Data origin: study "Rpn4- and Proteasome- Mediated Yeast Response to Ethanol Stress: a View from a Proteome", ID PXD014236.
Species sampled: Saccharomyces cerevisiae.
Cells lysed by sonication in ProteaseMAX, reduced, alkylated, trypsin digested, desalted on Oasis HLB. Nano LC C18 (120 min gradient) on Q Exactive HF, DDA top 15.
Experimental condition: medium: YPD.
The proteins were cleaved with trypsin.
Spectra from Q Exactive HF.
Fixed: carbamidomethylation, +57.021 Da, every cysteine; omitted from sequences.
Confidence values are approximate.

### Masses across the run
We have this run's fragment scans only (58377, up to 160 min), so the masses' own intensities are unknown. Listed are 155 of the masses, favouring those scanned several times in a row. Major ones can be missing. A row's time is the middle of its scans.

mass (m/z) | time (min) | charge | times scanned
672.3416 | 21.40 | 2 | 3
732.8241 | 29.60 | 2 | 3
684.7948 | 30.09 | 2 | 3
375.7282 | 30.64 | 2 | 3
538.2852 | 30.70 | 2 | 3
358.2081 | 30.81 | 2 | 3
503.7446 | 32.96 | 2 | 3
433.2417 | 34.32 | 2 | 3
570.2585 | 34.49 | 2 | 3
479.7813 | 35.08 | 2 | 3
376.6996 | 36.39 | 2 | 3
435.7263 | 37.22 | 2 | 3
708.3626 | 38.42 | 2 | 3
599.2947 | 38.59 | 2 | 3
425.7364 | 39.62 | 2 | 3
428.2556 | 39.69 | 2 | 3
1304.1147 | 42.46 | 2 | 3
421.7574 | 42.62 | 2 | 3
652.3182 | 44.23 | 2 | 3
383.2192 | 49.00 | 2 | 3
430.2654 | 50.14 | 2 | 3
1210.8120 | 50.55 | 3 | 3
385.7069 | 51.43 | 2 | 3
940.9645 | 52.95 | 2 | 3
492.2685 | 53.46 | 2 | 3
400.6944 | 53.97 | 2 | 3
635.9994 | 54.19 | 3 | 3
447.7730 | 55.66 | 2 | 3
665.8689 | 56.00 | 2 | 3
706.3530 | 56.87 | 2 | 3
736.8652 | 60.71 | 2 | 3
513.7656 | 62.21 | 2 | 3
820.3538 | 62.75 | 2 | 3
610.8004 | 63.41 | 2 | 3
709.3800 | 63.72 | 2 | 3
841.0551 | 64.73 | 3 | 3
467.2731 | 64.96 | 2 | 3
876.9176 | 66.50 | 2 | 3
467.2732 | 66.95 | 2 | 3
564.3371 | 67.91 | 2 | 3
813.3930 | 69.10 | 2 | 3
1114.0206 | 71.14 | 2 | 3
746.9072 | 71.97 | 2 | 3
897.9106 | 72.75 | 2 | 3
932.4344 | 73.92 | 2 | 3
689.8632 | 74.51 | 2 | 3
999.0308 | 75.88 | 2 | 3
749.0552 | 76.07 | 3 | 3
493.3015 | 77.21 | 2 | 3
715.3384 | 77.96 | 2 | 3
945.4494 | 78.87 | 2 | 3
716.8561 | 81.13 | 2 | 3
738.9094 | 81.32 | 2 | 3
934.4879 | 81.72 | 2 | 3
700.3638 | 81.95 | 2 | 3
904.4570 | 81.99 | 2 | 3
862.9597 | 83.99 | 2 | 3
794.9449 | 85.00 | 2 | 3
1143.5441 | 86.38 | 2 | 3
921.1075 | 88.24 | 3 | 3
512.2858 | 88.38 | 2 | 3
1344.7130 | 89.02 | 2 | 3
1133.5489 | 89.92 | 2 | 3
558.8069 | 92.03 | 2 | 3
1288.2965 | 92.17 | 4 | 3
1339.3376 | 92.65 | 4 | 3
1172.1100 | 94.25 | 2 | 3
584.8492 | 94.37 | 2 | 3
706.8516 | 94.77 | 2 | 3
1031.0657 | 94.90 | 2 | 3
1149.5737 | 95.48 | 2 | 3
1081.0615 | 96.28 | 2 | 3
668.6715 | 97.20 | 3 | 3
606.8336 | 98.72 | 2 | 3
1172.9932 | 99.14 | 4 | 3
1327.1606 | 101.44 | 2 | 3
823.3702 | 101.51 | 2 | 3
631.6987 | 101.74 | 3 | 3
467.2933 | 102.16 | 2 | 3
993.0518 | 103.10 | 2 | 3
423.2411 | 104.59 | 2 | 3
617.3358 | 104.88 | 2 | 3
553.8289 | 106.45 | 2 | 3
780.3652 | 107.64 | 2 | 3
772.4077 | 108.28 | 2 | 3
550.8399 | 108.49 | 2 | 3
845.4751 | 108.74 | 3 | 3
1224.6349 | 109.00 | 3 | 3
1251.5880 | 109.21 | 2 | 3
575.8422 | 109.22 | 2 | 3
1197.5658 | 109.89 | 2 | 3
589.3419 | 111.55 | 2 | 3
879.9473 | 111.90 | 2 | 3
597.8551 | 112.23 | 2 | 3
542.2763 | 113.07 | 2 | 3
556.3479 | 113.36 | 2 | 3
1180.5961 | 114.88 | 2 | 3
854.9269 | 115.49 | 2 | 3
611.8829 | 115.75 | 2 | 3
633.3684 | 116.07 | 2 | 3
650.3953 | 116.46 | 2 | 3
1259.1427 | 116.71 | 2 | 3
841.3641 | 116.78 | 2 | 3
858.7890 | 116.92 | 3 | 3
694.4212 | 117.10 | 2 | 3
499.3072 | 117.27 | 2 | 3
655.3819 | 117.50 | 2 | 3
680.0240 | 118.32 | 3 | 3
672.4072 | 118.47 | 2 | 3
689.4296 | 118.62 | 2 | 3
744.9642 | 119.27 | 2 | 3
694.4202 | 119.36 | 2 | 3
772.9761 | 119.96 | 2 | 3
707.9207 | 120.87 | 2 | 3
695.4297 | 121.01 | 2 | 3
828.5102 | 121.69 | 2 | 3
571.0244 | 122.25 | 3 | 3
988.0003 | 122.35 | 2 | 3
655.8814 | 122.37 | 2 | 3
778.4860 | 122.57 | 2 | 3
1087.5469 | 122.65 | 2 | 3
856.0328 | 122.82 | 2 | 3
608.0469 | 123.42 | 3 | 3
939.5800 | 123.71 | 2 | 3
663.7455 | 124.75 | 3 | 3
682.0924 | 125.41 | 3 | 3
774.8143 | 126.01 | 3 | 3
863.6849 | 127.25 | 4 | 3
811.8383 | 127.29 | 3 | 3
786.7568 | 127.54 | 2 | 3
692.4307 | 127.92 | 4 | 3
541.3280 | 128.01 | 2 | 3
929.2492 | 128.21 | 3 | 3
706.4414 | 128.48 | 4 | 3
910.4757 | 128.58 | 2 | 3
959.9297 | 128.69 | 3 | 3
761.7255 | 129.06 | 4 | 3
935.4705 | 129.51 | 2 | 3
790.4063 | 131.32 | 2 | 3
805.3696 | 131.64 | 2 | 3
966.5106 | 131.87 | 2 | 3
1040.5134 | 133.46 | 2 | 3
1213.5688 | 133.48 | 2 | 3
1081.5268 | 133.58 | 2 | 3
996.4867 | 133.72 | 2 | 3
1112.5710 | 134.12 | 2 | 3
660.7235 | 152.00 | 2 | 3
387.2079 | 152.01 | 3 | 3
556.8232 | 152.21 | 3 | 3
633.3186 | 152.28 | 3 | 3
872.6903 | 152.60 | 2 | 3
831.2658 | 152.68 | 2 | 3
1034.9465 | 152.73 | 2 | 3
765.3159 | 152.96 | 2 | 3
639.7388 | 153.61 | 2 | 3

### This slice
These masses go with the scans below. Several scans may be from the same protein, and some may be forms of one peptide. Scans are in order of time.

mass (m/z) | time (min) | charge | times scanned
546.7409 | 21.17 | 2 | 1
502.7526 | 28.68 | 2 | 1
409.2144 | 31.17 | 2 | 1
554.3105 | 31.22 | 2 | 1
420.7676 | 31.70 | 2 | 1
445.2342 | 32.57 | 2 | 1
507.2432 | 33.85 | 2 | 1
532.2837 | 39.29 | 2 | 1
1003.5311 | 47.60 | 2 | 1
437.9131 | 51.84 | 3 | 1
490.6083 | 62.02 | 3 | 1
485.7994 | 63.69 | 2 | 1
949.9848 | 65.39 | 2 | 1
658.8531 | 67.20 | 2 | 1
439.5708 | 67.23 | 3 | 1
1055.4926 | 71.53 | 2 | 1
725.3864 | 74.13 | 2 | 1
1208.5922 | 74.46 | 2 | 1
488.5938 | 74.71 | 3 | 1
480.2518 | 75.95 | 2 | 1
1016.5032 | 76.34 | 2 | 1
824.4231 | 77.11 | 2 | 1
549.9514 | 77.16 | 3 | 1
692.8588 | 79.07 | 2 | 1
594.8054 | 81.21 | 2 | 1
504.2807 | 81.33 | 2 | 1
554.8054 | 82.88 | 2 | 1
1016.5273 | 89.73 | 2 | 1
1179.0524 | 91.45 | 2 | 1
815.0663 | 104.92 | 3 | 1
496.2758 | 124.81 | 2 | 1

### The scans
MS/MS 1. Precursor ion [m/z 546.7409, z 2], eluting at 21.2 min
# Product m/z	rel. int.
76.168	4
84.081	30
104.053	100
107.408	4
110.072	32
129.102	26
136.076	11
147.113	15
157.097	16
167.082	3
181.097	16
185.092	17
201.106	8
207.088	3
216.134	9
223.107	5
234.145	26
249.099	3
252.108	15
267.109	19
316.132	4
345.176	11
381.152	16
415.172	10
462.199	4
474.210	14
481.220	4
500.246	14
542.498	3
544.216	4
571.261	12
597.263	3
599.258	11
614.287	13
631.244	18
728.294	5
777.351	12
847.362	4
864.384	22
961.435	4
Assigned peaks: y1 +K (147.113); y2 +S (234.145); y4 +HE (500.246); y5 +N (614.287); y6 +Y (777.351); y7 +S (864.384); y8 +P (961.435); y8++ (481.220); b3 +MPS (316.132); y1-H2O (129.102); y2-H2O (216.134); y3-H2O (345.176); y5-NH3 (597.263); y7-NH3 (847.362); a2 (201.106); int PS-CO (157.097); int PS-H2O (167.082); int PS (185.092); int HE-H2O (249.099); int NH (252.108); int HE (267.109); int NHE (381.152); int YNH (415.172); int PSYN (462.199); int YNHE (544.216); int PSYNH (599.258); int PSYNHE (728.294); Imm-K-NH3 (84.081); Imm-M (104.053); Imm-H (110.072); Imm-Y (136.076)
Best hit: MPSYNHESK - almost certain
From: Mannose-6-phosphate isomerase (PMI40, P29952)

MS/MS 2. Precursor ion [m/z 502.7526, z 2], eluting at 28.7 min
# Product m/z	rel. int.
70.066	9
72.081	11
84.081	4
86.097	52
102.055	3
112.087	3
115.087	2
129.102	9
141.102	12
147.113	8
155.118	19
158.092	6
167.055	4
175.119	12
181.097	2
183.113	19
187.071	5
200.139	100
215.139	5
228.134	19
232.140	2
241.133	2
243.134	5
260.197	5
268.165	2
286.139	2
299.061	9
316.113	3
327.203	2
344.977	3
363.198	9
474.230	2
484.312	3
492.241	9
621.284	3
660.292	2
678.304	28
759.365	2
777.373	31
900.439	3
Assigned peaks: y1 +R (175.119); y3 +TS (363.198); y4 +E (492.241); y5 +E (621.284); y6 +G (678.304); y7 +V (777.373); b2 +NI (228.134); b3 +V (327.203); y1-NH3 (158.092); y4-H2O (474.230); y6-H2O (660.292); y7-H2O (759.365); a2 (200.139); int GE (187.071); int VGE (286.139); int GEE (316.113); Imm-V (72.081); Imm-L/I (86.097); Imm-E (102.055); Imm-R-NH3 (112.087)
Best hit: NIVGEETSR - almost certain
From: Mannose-6-phosphate isomerase (PMI40, P29952)

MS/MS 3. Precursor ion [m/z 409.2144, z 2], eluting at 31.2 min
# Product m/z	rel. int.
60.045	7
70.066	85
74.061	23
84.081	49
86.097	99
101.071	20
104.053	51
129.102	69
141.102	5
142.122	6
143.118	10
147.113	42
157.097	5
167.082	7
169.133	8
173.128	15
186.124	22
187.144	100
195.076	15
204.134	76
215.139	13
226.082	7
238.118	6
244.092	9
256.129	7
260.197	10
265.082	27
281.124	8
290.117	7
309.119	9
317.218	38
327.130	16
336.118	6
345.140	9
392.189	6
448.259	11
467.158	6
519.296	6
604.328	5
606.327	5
Assigned peaks: y1 +K (147.113); y2 +G (204.134); y3 +L (317.218); y4 +M (448.259); y5 +A (519.296); y6 +S (606.327); y1-H2O (129.102); y2-H2O (186.124); b2-NH3 (195.076); b3-H2O (281.124); int PSA-H2O (238.118); int PSA (256.129); int SAM (290.117); Imm-S (60.045); Imm-P (70.066); Imm-K-NH3 (84.081); Imm-L/I (86.097); Imm-M (104.053)
Best hit: NPSAMLGK - almost certain
From: Mannose-6-phosphate isomerase (PMI40, P29952)

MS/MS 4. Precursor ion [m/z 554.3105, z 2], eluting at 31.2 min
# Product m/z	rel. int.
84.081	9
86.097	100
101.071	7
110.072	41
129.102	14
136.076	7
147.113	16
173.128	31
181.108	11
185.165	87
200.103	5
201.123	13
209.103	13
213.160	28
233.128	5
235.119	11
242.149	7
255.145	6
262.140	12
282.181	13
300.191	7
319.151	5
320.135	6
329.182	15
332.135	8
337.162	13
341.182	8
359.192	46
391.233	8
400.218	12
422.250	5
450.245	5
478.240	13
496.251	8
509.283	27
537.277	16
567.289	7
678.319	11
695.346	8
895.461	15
Assigned peaks: y1 +K (147.113); y2 +D (262.140); y3 +P (359.192); y4 +H (496.251); y5 +A (567.289); y6 +Q (695.346); y8 +SI (895.461); b2 +VL (213.160); b3 +S (300.191); y1-H2O (129.102); y3-H2O (341.182); y4-H2O (478.240); y6-NH3 (678.319); b3-H2O (282.181); a2 (185.165); int LS-CO (173.128); int AH-CO (181.108); int QA (200.103); int LS (201.123); int AH (209.103); int HP (235.119); int IQ (242.149); int SIQ (329.182); int QAH (337.162); int SIQA (400.218); int IQAH (450.245); Imm-K-NH3 (84.081); Imm-L/I (86.097); Imm-Q (101.071); Imm-H (110.072)
Best hit: VLSIQAHPDK - almost certain
From: Mannose-6-phosphate isomerase (PMI40, P29952)

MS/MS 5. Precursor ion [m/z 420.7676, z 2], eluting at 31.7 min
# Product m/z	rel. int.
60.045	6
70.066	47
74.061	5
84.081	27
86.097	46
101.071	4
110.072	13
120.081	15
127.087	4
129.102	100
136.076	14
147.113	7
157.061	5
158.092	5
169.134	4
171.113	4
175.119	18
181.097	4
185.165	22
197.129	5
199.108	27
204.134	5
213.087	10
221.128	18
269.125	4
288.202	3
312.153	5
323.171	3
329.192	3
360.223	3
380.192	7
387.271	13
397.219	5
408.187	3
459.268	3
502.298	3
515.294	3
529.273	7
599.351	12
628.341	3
Assigned peaks: y1 +K (147.113); y4 +QNL (502.298); y5 +P (599.351); y1-H2O (129.102); Imm-P (70.066); Imm-K-NH3 (84.081); Imm-L/I (86.097); Imm-Q (101.071)
Best hit: KLPQNLK - more likely than not or PLKDVLR - less likely
From: Sigma-like sequence protein 1, mitochondrial (SLS1, P42900), if the peptide is right

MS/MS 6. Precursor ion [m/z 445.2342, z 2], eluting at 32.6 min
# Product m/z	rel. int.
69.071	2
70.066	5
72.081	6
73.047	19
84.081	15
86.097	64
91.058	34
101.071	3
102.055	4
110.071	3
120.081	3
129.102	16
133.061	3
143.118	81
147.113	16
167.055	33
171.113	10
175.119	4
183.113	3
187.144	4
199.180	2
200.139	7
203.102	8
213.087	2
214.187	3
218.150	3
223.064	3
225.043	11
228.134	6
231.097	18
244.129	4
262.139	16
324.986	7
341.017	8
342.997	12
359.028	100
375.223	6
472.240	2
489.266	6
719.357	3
Assigned peaks: y1 +K (147.113); y2 +D (262.139); y3 +L (375.223); y4 +N (489.266); y6 +TE (719.357); b2 +GI (171.113); y1-H2O (129.102); y2-H2O (244.129); y4-NH3 (472.240); a2 (143.118); Imm-K-NH3 (84.081); Imm-L/I (86.097); Imm-E (102.055)
Best hit: GITENLDK - almost certain
From: Dihydroxyacetone kinase 1 (DAK1, P54838)

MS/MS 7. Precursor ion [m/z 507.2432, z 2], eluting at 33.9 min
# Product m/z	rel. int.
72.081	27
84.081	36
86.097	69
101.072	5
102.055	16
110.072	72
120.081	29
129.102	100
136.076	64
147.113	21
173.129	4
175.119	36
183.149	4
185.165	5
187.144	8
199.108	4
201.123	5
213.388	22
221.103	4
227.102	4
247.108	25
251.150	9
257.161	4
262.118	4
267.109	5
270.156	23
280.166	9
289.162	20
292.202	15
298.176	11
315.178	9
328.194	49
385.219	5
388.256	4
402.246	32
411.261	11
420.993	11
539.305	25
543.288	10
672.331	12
Assigned peaks: y1 +R (175.119); y2 +N (289.162); y3 +L (402.246); y4 +H (539.305); y4++ (270.156); y3-NH3 (385.219); a2 (247.108); int HL (251.150); int EH (267.109); Imm-L/I (86.097); Imm-Q (101.072); Imm-E (102.055); Imm-H (110.072); Imm-Y (136.076)
Best hit: (pyro)-QYAEHLNR - almost certain
From: Protein transport protein BOS1 (BOS1, P25385)

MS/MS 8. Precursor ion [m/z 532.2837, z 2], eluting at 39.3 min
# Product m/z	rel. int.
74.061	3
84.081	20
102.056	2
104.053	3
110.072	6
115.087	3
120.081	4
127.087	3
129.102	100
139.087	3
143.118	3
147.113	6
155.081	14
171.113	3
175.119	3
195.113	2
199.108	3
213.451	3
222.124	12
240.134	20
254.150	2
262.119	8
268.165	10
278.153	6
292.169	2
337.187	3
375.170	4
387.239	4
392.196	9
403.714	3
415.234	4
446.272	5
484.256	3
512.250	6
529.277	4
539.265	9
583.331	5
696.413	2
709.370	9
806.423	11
Assigned peaks: y1 +K (147.113); y2 +M (278.153); y3 +N (392.196); y4 +F (539.265); y6 +GI (709.370); y7 +P (806.423); y7++ (403.714); y1-H2O (129.102); y3-NH3 (375.170); b2-H2O (240.134); b3-H2O (337.187); b5-H2O++ (254.150); a1 (102.056); int PGI (268.165); int PGIF (415.234); int PGIFN (529.277); Imm-K-NH3 (84.081); Imm-M (104.053); Imm-F (120.081)
Best hit: EKPGIFNMK - almost certain
From: Acyl-CoA-binding protein (ACB1, P31787)

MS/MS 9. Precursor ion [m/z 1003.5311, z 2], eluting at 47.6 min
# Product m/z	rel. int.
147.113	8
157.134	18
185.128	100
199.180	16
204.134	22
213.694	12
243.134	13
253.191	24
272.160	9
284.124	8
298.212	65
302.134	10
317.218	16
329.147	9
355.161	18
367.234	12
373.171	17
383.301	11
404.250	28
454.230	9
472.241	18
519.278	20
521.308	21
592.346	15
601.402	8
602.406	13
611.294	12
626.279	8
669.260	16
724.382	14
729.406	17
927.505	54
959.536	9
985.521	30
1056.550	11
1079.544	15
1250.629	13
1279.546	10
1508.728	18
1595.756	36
Assigned peaks: y1 +K (147.113); y2 +G (204.134); y3 +I (317.218); y5 +GF (521.308); y6 +A (592.346); y7 +H (729.406); y9 +PT (927.505); y10 +E (1056.550); y12 +GH (1250.629); y16 (1508.728); y17 +S (1595.756); b2 +IA (185.128); b3 +L (298.212); b12 (1079.544); a2 (157.134); int PTHAGF (611.294)
Best hit: IALISGGGSGHEPTHAGFIGK - highly likely
From: Dihydroxyacetone kinase 1 (DAK1, P54838)

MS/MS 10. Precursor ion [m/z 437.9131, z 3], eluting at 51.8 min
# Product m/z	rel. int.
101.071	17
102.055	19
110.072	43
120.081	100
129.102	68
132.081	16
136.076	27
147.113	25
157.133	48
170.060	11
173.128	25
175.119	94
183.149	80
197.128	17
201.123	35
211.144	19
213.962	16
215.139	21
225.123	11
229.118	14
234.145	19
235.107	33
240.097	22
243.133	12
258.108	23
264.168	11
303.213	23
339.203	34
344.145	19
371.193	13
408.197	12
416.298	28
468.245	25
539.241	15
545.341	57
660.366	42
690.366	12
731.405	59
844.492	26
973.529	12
Assigned peaks: y1 +R (175.119); y2 +K (303.213); y3 +L (416.298); y4 +E (545.341); y5 +D (660.366); y6 +A (731.405); y7 +I (844.492); y8 +E (973.529); b2 +PL (211.144); b3 +Q (339.203); b4 +E (468.245); y4-H2O++ (264.168); a2 (183.149); int EI-CO (215.139); int EI-H2O (225.123); int QE-H2O (240.097); int EI (243.133); int QE (258.108); int LQE (371.193); Imm-Q (101.071); Imm-E (102.055)
Best hit: PLQEIADELKR - almost certain
From: Mannose-6-phosphate isomerase (PMI40, P29952)

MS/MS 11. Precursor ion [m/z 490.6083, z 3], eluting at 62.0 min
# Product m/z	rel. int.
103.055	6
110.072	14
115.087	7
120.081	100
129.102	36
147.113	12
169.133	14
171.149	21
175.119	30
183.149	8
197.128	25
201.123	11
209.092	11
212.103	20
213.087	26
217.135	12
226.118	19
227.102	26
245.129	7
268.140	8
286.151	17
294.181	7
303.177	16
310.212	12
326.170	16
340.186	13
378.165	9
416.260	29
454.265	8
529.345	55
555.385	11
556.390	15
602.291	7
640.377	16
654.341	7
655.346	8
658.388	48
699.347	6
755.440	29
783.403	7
Assigned peaks: y1 +R (175.119); y2 +Q (303.177); y3 +I (416.260); y4 +L (529.345); y5 +E (658.388); y6 +P (755.440); b5 (602.291); y2-NH3 (286.151); y5-H2O (640.377); int PE-H2O (209.092); int PD (213.087); int PE (227.102); int PDL (326.170); int LPE (340.186); int KPDL (454.265); Imm-F (120.081)
Best hit: FNKPDLPELIQR - almost certain
From: Mannose-6-phosphate isomerase (PMI40, P29952)

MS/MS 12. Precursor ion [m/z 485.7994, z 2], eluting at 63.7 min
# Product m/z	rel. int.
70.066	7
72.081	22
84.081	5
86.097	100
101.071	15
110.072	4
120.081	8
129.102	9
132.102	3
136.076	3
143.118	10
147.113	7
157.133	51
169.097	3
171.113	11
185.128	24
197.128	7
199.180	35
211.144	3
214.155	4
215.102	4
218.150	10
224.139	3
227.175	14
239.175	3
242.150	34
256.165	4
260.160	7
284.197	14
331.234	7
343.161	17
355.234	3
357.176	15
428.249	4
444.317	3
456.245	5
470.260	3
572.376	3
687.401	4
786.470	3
Assigned peaks: y1 +K (147.113); y2 +A (218.150); y3 +I (331.234); y4 +L (444.317); y5 +Q (572.376); y6 +D (687.401); y7 +V (786.470); b2 +AL (185.128); b3 +V (284.197); y1-H2O (129.102); a2 (157.133); int LI-CO (199.180); int QL-CO (214.155); int VD (215.102); int LI (227.175); int QL (242.150); int VDQ (343.161); int QLI (355.234); int DQL (357.176); int LVDQ (456.245); int DQLI (470.260); Imm-V (72.081); Imm-K-NH3 (84.081); Imm-L/I (86.097); Imm-Q (101.071)
Best hit: ALVDQLIAK - almost certain
From: Acyl-CoA-binding protein (ACB1, P31787)

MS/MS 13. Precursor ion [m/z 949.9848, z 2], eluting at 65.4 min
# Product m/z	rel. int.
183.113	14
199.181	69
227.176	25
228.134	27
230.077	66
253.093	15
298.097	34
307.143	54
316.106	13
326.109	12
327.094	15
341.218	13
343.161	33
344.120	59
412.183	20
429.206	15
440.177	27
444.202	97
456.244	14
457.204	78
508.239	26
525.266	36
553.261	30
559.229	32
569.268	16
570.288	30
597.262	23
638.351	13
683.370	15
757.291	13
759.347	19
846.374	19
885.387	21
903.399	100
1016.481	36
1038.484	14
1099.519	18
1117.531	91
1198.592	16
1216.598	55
Assigned peaks: y2 +CK (307.143); y3 +H (444.202); y4 +D (559.229); y6 +SL (759.347); y7 +S (846.374); y8 +G (903.399); y9 +I (1016.481); y10 +T (1117.531); y11 +V (1216.598); b2 +II (227.176); b3 +N (341.218); b4 +D (456.244); b5 +N (570.288); b6 +L (683.370); y8-H2O (885.387); y10-H2O (1099.519); y11-H2O (1198.592); b5-NH3 (553.261); a2 (199.181); int IN (228.134); int ND (230.077); int DH (253.093); int HC (298.097); int IND (343.161); int NDN (344.120); int INDN (457.204)
Best hit: IINDNLVTIGSSLDHCK - almost certain
From: Dihydroxyacetone kinase 1 (DAK1, P54838)

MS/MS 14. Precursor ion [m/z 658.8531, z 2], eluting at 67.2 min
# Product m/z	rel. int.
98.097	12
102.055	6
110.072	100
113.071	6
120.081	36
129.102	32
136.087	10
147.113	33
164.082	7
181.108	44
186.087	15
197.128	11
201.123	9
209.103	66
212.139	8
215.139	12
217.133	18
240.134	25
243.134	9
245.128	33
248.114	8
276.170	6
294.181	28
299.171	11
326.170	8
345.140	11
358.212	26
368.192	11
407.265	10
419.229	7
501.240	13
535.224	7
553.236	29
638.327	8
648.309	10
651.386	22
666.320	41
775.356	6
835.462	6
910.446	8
Assigned peaks: y1 +K (147.113); y2 +F (294.181); y3 +L (407.265); y5 +PF (651.386); b2 +HA (209.103); b5 +TNE (553.236); b6 +L (666.320); b8 +PF (910.446); y1-H2O (129.102); y2-H2O (276.170); b5-H2O (535.224); b6-H2O (648.309); a2 (181.108); a6 (638.327); int EL-CO (215.139); int PF-CO (217.133); int EL (243.134); int PF (245.128); int TNE (345.140); int LPF (358.212); Imm-E (102.055); Imm-H (110.072); Imm-F (120.081)
Best hit: HATNELPFLFK - almost certain
From: Mannose-6-phosphate isomerase (PMI40, P29952)

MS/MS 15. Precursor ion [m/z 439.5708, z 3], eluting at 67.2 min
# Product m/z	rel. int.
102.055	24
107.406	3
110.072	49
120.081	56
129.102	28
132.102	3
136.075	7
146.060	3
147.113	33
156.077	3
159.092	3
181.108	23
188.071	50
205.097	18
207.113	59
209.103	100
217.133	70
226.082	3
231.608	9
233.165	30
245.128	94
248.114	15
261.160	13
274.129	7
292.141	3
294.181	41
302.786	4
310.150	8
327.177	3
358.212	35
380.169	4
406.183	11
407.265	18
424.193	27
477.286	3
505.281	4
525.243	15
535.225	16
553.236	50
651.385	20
Same neutral mass as scan 14, at another charge and at about the same time. The peaks in common include scan 14's b2, b5, y1, y2, y3 and y5.
Assigned peaks: y1 +K (147.113); y2 +F (294.181); y3 +L (407.265); y5 +PF (651.385); b2 +HA (209.103); b3 +T (310.150); b4 +N (424.193); b5 +E (553.236); y1-H2O (129.102); b3-H2O (292.141); b4-H2O (406.183); b5-H2O (535.225); a2 (181.108); a5 (525.243); int PF-CO (217.133); int FL-CO (233.165); int PF (245.128); int FL (261.160); int LPF (358.212); int PFLF (505.281); Imm-E (102.055); Imm-H (110.072); Imm-F (120.081)
Best hit: HATNELPFLFK - almost certain
From: Mannose-6-phosphate isomerase (PMI40, P29952)

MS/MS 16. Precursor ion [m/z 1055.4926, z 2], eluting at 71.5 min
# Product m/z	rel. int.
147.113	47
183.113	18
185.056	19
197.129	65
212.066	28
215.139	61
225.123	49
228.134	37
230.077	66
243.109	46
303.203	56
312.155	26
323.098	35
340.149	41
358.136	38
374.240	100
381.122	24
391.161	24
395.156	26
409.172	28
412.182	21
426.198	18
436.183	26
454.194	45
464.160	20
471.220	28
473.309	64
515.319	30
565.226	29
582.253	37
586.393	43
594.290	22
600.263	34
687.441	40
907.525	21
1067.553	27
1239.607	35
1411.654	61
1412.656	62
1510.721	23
Assigned peaks: y1 +K (147.113); y3 +GV (303.203); y4 +A (374.240); y5 +V (473.309); y6 +L (586.393); y7 +T (687.441); y9 +GY (907.525); y10 +C (1067.553); y12 +GD (1239.607); y14 +GD (1411.654); y15 +V (1510.721); b5 (600.263); b2-H2O (225.123); b3-H2O (340.149); b4-H2O (454.194); b5-H2O (582.253); a2 (215.139); int QV (228.134); int DN (230.077); int NQ (243.109); int DNQ (358.136); int CGY (381.122); int LDNQ (471.220); y14 isotope (1412.656)
Best hit: ELDNQVGDGDCGYTLVAGVK - almost certain
From: Dihydroxyacetone kinase 1 (DAK1, P54838)

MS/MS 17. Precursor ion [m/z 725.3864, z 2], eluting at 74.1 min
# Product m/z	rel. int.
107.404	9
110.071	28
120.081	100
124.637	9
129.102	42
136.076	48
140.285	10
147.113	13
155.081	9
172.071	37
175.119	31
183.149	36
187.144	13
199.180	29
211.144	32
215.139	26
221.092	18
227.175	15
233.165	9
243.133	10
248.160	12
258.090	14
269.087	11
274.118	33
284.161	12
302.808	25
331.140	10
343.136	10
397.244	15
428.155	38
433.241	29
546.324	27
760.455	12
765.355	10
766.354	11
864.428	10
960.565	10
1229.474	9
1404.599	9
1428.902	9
Assigned peaks: y1 +K (147.113); y2 +T (248.160); y4 +NA (433.241); y5 +L (546.324); y7 +TL (760.455); y9 +SI (960.565); b2 +NG (172.071); b4 +NG (343.136); y1-H2O (129.102); b3-NH3 (269.087); Imm-F (120.081)
Best hit: NGNGFSITLLNATK - almost certain
From: Dihydroxyacetone kinase 1 (DAK1, P54838)

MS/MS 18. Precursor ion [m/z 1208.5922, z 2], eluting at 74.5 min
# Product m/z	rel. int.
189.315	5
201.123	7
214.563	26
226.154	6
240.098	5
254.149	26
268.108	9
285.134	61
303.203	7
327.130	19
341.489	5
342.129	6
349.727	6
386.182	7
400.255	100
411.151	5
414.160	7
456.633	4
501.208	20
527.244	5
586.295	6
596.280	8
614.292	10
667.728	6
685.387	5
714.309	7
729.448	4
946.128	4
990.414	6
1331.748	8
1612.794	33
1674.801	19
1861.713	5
Assigned peaks: y3 +GVK (303.203); y4 +P (400.255); y7 +DGI (685.387); y15 (1674.801); b2 +FH (285.134); b3 +T (386.182); b4 +D (501.208); b5 +I (614.292); b5-H2O (596.280); a5 (586.295); int KP (226.154); int PGV (254.149); int PDE (342.129); int PDECIV (714.309)
Best hit: FHTDIKPDECIVFEDGIPGVK - highly likely
From: Probable pseudouridine-5'-phosphatase YKL033W-A (YKL033W-A, Q86ZR7)

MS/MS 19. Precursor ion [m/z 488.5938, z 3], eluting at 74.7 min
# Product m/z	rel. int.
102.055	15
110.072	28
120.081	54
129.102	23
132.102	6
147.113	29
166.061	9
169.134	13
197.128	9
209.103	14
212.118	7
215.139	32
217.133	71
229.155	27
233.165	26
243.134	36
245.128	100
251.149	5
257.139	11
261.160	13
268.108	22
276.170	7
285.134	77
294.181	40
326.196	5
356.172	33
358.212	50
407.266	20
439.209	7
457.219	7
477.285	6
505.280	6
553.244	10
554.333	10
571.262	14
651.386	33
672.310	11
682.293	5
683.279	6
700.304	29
Relative to scan 14, this peptide measures about 147.07 Da heavier. Shared peaks include scan 14's y1, y2, y3 and y5. Shifted by that mass: scan 14's b2 to 356.172 (b3 here), b5 to 700.304 (b6 here).
Assigned peaks: y1 +K (147.113); y2 +F (294.181); y3 +L (407.266); y4 +F (554.333); y5 +P (651.386); y5++ (326.196); b2 +FH (285.134); b3 +A (356.172); b4 +T (457.219); b5 +N (571.262); b6 +E (700.304); y1-H2O (129.102); y2-H2O (276.170); b4-H2O (439.209); b6-H2O (682.293); b6-NH3 (683.279); a2 (257.139); a6 (672.310); int HA (209.103); int EL-CO (215.139); int PF-CO (217.133); int FL-CO (233.165); int EL (243.134); int PF (245.128); int FL (261.160); int LPF (358.212); int PFLF (505.280); Imm-E (102.055); Imm-H (110.072); Imm-F (120.081)
Best hit: FHATNELPFLFK - almost certain
From: Mannose-6-phosphate isomerase (PMI40, P29952)

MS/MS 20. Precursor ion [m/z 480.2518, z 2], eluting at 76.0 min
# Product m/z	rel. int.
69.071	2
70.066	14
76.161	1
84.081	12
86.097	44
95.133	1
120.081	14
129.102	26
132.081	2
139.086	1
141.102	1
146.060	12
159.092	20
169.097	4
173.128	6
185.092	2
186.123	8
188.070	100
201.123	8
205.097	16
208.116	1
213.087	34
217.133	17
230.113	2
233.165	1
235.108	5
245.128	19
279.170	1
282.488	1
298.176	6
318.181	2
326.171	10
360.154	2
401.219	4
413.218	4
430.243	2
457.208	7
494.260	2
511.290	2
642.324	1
Assigned peaks: y1 +W (205.097); y2 +I (318.181); b2 +GK (186.123); b4 +PF (430.243); b6 +PD (642.324); b2-NH3 (169.097); b4-NH3 (413.218); int PDI (326.171); int FPD (360.154); int PFPD (457.208); Imm-P (70.066); Imm-K-NH3 (84.081); Imm-L/I (86.097); Imm-F (120.081); Imm-W (159.092)
Best hit: GKPFPDIW - more likely than not
From: Probable pseudouridine-5'-phosphatase YKL033W-A (YKL033W-A, Q86ZR7), if the peptide is right

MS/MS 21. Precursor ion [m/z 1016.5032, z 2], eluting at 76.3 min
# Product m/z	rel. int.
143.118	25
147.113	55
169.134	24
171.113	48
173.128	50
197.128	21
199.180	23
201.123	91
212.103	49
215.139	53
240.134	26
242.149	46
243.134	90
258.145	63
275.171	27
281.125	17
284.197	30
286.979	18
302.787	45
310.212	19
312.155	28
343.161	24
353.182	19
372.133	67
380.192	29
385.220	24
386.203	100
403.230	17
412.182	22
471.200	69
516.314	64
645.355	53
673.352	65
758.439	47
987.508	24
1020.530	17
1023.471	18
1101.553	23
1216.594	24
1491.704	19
Assigned peaks: y1 +K (147.113); y2 +Q (275.171); y3 +Q (403.230); y4 +L (516.314); y5 +E (645.355); y6 +L (758.439); y8 +ND (987.508); y9 +N (1101.553); b2 +GI (171.113); b3 +I (284.197); y2-NH3 (258.145); y3-H2O (385.220); y3-NH3 (386.203); a2 (143.118); int NDL (343.161)
Best hit: GIIEEFQNNNDLELQQK - almost certain
From: Synchronized import protein 1 (SYO1, Q07395)

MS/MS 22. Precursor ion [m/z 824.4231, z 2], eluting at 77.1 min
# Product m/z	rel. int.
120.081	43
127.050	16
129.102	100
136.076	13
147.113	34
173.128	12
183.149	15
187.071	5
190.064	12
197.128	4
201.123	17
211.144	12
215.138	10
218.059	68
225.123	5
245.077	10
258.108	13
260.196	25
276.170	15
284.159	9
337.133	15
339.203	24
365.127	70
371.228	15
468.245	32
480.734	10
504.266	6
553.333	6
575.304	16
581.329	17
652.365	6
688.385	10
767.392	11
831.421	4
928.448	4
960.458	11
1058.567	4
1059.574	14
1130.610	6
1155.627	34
Assigned peaks: y1 +K (147.113); y2 +L (260.196); y4 +DE (504.266); y5 +A (575.304); y6 +I (688.385); y9 +LQE (1058.567); y10 +P (1155.627); b2 +CG (218.059); b3 +F (365.127); b7 (831.421); b8 +E (960.458); b8++ (480.734); y1-H2O (129.102); y3-H2O (371.228); a2 (190.064); a3 (337.133); int PL-CO (183.149); int AD (187.071); int PL (211.144); int DE (245.077); int QE (258.108); int FK (276.170); int PLQ (339.203); int PLQE (468.245); int PLQEI (581.329); int PLQEIA (652.365); Imm-F (120.081)
Best hit: CGFKPLQEIADELK - almost certain
From: Mannose-6-phosphate isomerase (PMI40, P29952)

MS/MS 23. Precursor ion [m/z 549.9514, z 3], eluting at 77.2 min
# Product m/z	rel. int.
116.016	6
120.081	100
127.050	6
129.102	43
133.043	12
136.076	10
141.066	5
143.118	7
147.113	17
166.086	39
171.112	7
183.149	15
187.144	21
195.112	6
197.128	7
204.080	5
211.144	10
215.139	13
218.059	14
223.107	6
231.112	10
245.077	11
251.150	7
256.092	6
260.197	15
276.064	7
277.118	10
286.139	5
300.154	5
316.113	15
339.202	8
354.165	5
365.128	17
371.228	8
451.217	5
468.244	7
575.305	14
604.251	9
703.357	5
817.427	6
The same neutral mass as scan 22, in a different charge state and at about the same time. Recurring here: that scan's b2, b3, y1, y2 and y5.
Assigned peaks: y1 +K (147.113); y2 +L (260.197); y5 +ADE (575.305); y7 +EI (817.427); b2 +CG (218.059); b3 +F (365.128); b6 +KPL (703.357); y1-H2O (129.102); y3-H2O (371.228); a1 (133.043); int IAD (300.154); int ADE (316.113); int PLQ (339.202); int PLQE (468.244); Imm-F (120.081)
Best hit: CGFKPLQEIADELK - almost certain
From: Mannose-6-phosphate isomerase (PMI40, P29952)

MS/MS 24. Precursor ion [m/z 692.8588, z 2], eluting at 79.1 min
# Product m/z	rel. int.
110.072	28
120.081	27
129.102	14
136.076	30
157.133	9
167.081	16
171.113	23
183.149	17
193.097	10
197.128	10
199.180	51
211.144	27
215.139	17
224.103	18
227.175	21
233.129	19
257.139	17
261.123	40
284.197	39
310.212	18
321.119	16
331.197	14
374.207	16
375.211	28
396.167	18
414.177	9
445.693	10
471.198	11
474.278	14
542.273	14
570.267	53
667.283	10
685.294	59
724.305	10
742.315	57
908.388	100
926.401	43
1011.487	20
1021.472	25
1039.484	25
Assigned peaks: b3 +HFE (414.177); b4 +G (471.198); b5 +V (570.267); b6 +D (685.294); b7 +G (742.315); b9 +PS (926.401); b10 +I (1039.484); y2-H2O (215.139); b3-H2O (396.167); b6-H2O (667.283); b7-H2O (724.305); b9-H2O (908.388); b10-H2O (1021.472); a2 (257.139); a5 (542.273); a10 (1011.487); int IL-CO (199.180); int IL (227.175); Imm-H (110.072); Imm-F (120.081)
Best hit: HFEGVDGPSILIT - almost certain
From: Mannose-6-phosphate isomerase (PMI40, P29952)

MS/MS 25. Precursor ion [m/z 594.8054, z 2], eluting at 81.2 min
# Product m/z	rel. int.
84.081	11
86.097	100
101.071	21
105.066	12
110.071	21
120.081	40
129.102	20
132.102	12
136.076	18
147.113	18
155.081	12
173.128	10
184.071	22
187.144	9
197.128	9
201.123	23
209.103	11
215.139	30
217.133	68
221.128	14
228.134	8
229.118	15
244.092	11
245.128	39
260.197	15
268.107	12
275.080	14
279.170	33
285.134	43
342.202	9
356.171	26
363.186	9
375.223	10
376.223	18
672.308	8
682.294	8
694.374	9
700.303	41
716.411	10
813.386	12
Compared with scan 19, this peptide measures about 275.16 Da lighter. The peaks in common include scan 19's b2, b3 and b6. Shifted by that mass: scan 19's y3 to 132.102 (y1 here), y4 to 279.170 (y2 here), y5 to 376.223 (y3 here).
Assigned peaks: y1 +L (132.102); y2 +F (279.170); y3 +P (376.223); b2 +FH (285.134); b3 +A (356.171); b6 +TNE (700.303); b7 +L (813.386); b6-H2O (682.294); a6 (672.308); int HA (209.103); int PF-CO (217.133); int NE (244.092); int PF (245.128); Imm-L/I (86.097); Imm-H (110.071); Imm-F (120.081)
Best hit: FHATNELPFL - almost certain
From: Mannose-6-phosphate isomerase (PMI40, P29952)

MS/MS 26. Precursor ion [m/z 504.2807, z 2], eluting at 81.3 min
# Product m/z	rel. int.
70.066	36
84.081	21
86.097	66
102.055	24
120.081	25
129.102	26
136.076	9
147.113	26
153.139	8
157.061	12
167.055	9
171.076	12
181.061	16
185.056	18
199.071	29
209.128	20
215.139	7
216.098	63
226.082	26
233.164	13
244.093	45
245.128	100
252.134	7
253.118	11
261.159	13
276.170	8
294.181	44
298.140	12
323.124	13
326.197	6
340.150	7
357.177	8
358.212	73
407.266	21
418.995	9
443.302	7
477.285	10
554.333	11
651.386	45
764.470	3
Against scan 15, this peptide measures about 309.14 Da lighter. The peaks in common include scan 15's y1, y2, y3 and y5. Moved by the same mass: scan 15's b5 to 244.093 (b2 here).
Assigned peaks: y1 +K (147.113); y2 +F (294.181); y3 +L (407.266); y4 +F (554.333); y5 +P (651.386); y5++ (326.197); y6 +L (764.470); b2 +NE (244.093); b3 +L (357.177); y1-H2O (129.102); y2-H2O (276.170); b2-H2O (226.082); b3-NH3 (340.150); a2 (216.098); int FL-CO (233.164); int PF (245.128); int FL (261.159); int LPF (358.212); Imm-P (70.066); Imm-K-NH3 (84.081); Imm-L/I (86.097); Imm-E (102.055); Imm-F (120.081)
Best hit: NELPFLFK - almost certain
From: Mannose-6-phosphate isomerase (PMI40, P29952)

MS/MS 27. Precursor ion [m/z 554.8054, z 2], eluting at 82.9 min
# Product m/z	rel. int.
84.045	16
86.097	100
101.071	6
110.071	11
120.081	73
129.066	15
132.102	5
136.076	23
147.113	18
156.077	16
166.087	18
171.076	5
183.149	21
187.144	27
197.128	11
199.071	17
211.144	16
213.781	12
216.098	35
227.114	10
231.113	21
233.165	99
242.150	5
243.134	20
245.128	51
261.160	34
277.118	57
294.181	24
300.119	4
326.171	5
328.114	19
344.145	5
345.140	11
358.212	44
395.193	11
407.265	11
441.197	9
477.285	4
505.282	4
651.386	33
Relative to scan 26, the neutral mass is about 101.05 Da heavier. Recurring here: scan 26's y1, y2, y3 and y5. Moved by the same mass: that scan's b2 to 345.140 (b3 here).
Assigned peaks: y1 +K (147.113); y2 +F (294.181); y3 +L (407.265); y5 +PF (651.386); b2 +TN (216.098); b3 +E (345.140); b2-NH3 (199.071); b3-NH3 (328.114); b4-NH3 (441.197); int LPF (358.212); int PFLF (505.282); Imm-E-H2O (84.045); Imm-L/I (86.097); Imm-F (120.081)
Best hit: TNELPFLFK - almost certain
From: Mannose-6-phosphate isomerase (PMI40, P29952)

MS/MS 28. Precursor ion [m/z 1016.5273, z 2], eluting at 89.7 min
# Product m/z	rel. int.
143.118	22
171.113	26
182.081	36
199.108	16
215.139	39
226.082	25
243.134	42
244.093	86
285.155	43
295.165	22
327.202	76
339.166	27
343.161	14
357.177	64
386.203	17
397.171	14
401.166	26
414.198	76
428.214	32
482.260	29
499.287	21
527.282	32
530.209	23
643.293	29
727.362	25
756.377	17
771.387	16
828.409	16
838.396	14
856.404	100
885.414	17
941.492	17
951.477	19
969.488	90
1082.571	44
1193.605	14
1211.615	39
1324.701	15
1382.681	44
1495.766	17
Assigned peaks: y1 +Y (182.081); y2 +L (295.165); b2 +AV (171.113); b3 +N (285.155); b4 +E (414.198); b5 +L (527.282); b13 (1382.681); b14 +L (1495.766); b4-NH3 (397.171); a2 (143.118); a4 (386.203); a5 (499.287); int PTK (327.202); int NEL-H2O (339.166); int VNE (343.161); int NEL (357.177); int PSTD (401.166); int PSTDE (530.209); int PSTDEL (643.293)
Best hit: AVNELPTKPSTDELLELY - highly likely
From: Acyl-CoA-binding protein (ACB1, P31787)

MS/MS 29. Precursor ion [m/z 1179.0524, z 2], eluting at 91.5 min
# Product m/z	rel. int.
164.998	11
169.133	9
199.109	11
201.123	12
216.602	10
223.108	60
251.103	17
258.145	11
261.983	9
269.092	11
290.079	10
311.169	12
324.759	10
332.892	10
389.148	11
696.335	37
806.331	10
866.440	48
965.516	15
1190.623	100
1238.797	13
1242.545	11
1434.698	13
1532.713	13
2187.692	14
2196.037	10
Assigned peaks: y5 (696.335); y7 +GL (866.440); y8 +V (965.516); y11 +PGA (1190.623); y13 +ED (1434.698); b2 +SY (251.103); b8-H2O (806.331); a2 (223.108); int CE (290.079)
Best hit: SYVGDSSQVEDPGAVGLCEFLK - highly likely
From: Dihydroxyacetone kinase 1 (DAK1, P54838)

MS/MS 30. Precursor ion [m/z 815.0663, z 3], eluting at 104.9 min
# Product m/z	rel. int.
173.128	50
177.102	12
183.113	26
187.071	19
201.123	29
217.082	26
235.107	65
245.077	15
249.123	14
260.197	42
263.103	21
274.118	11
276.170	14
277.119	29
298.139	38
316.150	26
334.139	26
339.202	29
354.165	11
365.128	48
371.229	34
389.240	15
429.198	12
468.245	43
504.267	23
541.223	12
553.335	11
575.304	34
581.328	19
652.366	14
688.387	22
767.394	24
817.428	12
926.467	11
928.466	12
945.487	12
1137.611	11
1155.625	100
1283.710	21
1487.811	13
Compared with scan 23, this peptide measures about 795.34 Da heavier. Shared peaks include that scan's y2, y5 and y7.
Assigned peaks: y2 +LK (260.197); y3 +E (389.240); y4 +D (504.267); y5 +A (575.304); y6 +I (688.387); y7 +E (817.428); y8 +Q (945.487); y10 +PL (1155.625); y11 +K (1283.710); y13 +GF (1487.811); y16++ +GFC (926.467); b2 +VT (201.123); b3 +D (316.150); y3-H2O (371.229); y8-NH3 (928.466); y10-H2O (1137.611); b2-H2O (183.113); b3-H2O (298.139); a2 (173.128); int EG (187.071); int TD (217.082); int DF-CO (235.107); int DE (245.077); int FE-CO (249.123); int DF (263.103); int FK (276.170); int FE (277.119); int FEG (334.139); int PLQ (339.202); int GFC (365.128); int EIAD (429.198); int PLQE (468.245); int PLQEI (581.328); int PLQEIA (652.366)
Best hit: VTDFEGFCGFKPLQEIADELK - almost certain
From: Mannose-6-phosphate isomerase (PMI40, P29952)

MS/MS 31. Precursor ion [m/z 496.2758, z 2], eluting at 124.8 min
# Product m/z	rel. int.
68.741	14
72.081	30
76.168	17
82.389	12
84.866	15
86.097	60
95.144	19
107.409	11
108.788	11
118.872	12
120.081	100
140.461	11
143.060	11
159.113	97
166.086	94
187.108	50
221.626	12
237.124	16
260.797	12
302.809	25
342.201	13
Assigned peaks: y1 +F (166.086); y2 +A (237.124); b2 +SV (187.108); a2 (159.113); int LDL (342.201); Imm-V (72.081); Imm-L/I (86.097); Imm-F (120.081)
Best hit: SVLDLLNAF - about even
From: Dihydroxyacetone kinase 1 (DAK1, P54838), if the peptide is right

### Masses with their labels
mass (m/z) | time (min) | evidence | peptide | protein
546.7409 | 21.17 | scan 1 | MPSYNHESK | PMI40
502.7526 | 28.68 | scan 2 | NIVGEETSR | PMI40
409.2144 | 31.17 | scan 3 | NPSAMLGK | PMI40
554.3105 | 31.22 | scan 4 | VLSIQAHPDK | PMI40
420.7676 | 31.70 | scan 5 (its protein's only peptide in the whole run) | KLPQNLK (uncertain) | SLS1, if the peptide is right (rests on one peptide)
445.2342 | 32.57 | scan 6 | GITENLDK | DAK1
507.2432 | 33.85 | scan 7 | (pyro)-QYAEHLNR | BOS1
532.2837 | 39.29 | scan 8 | EKPGIFNMK | ACB1
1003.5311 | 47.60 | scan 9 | IALISGGGSGHEPTHAGFIGK | DAK1
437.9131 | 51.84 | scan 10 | PLQEIADELKR | PMI40
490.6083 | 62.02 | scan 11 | FNKPDLPELIQR | PMI40
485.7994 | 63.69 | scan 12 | ALVDQLIAK | ACB1
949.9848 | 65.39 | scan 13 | IINDNLVTIGSSLDHCK | DAK1
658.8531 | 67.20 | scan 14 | HATNELPFLFK | PMI40
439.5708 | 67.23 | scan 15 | HATNELPFLFK | PMI40
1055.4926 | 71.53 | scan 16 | ELDNQVGDGDCGYTLVAGVK | DAK1
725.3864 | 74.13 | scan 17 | NGNGFSITLLNATK | DAK1
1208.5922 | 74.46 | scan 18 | FHTDIKPDECIVFEDGIPGVK | YKL033W-A
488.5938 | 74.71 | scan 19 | FHATNELPFLFK | PMI40
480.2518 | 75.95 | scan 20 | GKPFPDIW (uncertain) | YKL033W-A, if the peptide is right
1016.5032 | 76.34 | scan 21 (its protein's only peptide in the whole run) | GIIEEFQNNNDLELQQK | SYO1 (rests on one peptide)
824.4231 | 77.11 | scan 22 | CGFKPLQEIADELK | PMI40
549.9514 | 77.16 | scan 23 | CGFKPLQEIADELK | PMI40
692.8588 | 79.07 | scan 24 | HFEGVDGPSILIT | PMI40
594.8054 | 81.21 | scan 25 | FHATNELPFL | PMI40
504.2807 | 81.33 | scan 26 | NELPFLFK | PMI40
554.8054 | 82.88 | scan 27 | TNELPFLFK | PMI40
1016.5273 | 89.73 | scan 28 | AVNELPTKPSTDELLELY | ACB1
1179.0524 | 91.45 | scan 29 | SYVGDSSQVEDPGAVGLCEFLK | DAK1
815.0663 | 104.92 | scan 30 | VTDFEGFCGFKPLQEIADELK | PMI40
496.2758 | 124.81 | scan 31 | SVLDLLNAF (only a guess) | DAK1, if the peptide is right

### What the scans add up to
- Scans 1, 2, 3, 4, 10, 11, 14, 15, 19, 22, 23, 24, 25, 26, 27 and 30: 14 peptides of Mannose-6-phosphate isomerase (PMI40, P29952). These scans cover residues 56-64, 74-81, 87-98, 105-114, 141-162, 168-176, 233-244 and 368-380 of its 429 residues.
- Scans 6, 9, 13, 16, 17 and 29: 6 peptides of Dihydroxyacetone kinase 1 (DAK1, P54838). These scans cover residues 44-64, 182-198, 312-325, 408-435 and 557-578 of its 584 residues. Scan 31 may belong here too.
- Scans 8, 12 and 28: 3 peptides of Acyl-CoA-binding protein (ACB1, P31787). These scans cover residues 12-29, 43-51 and 76-84 of its 87 residues.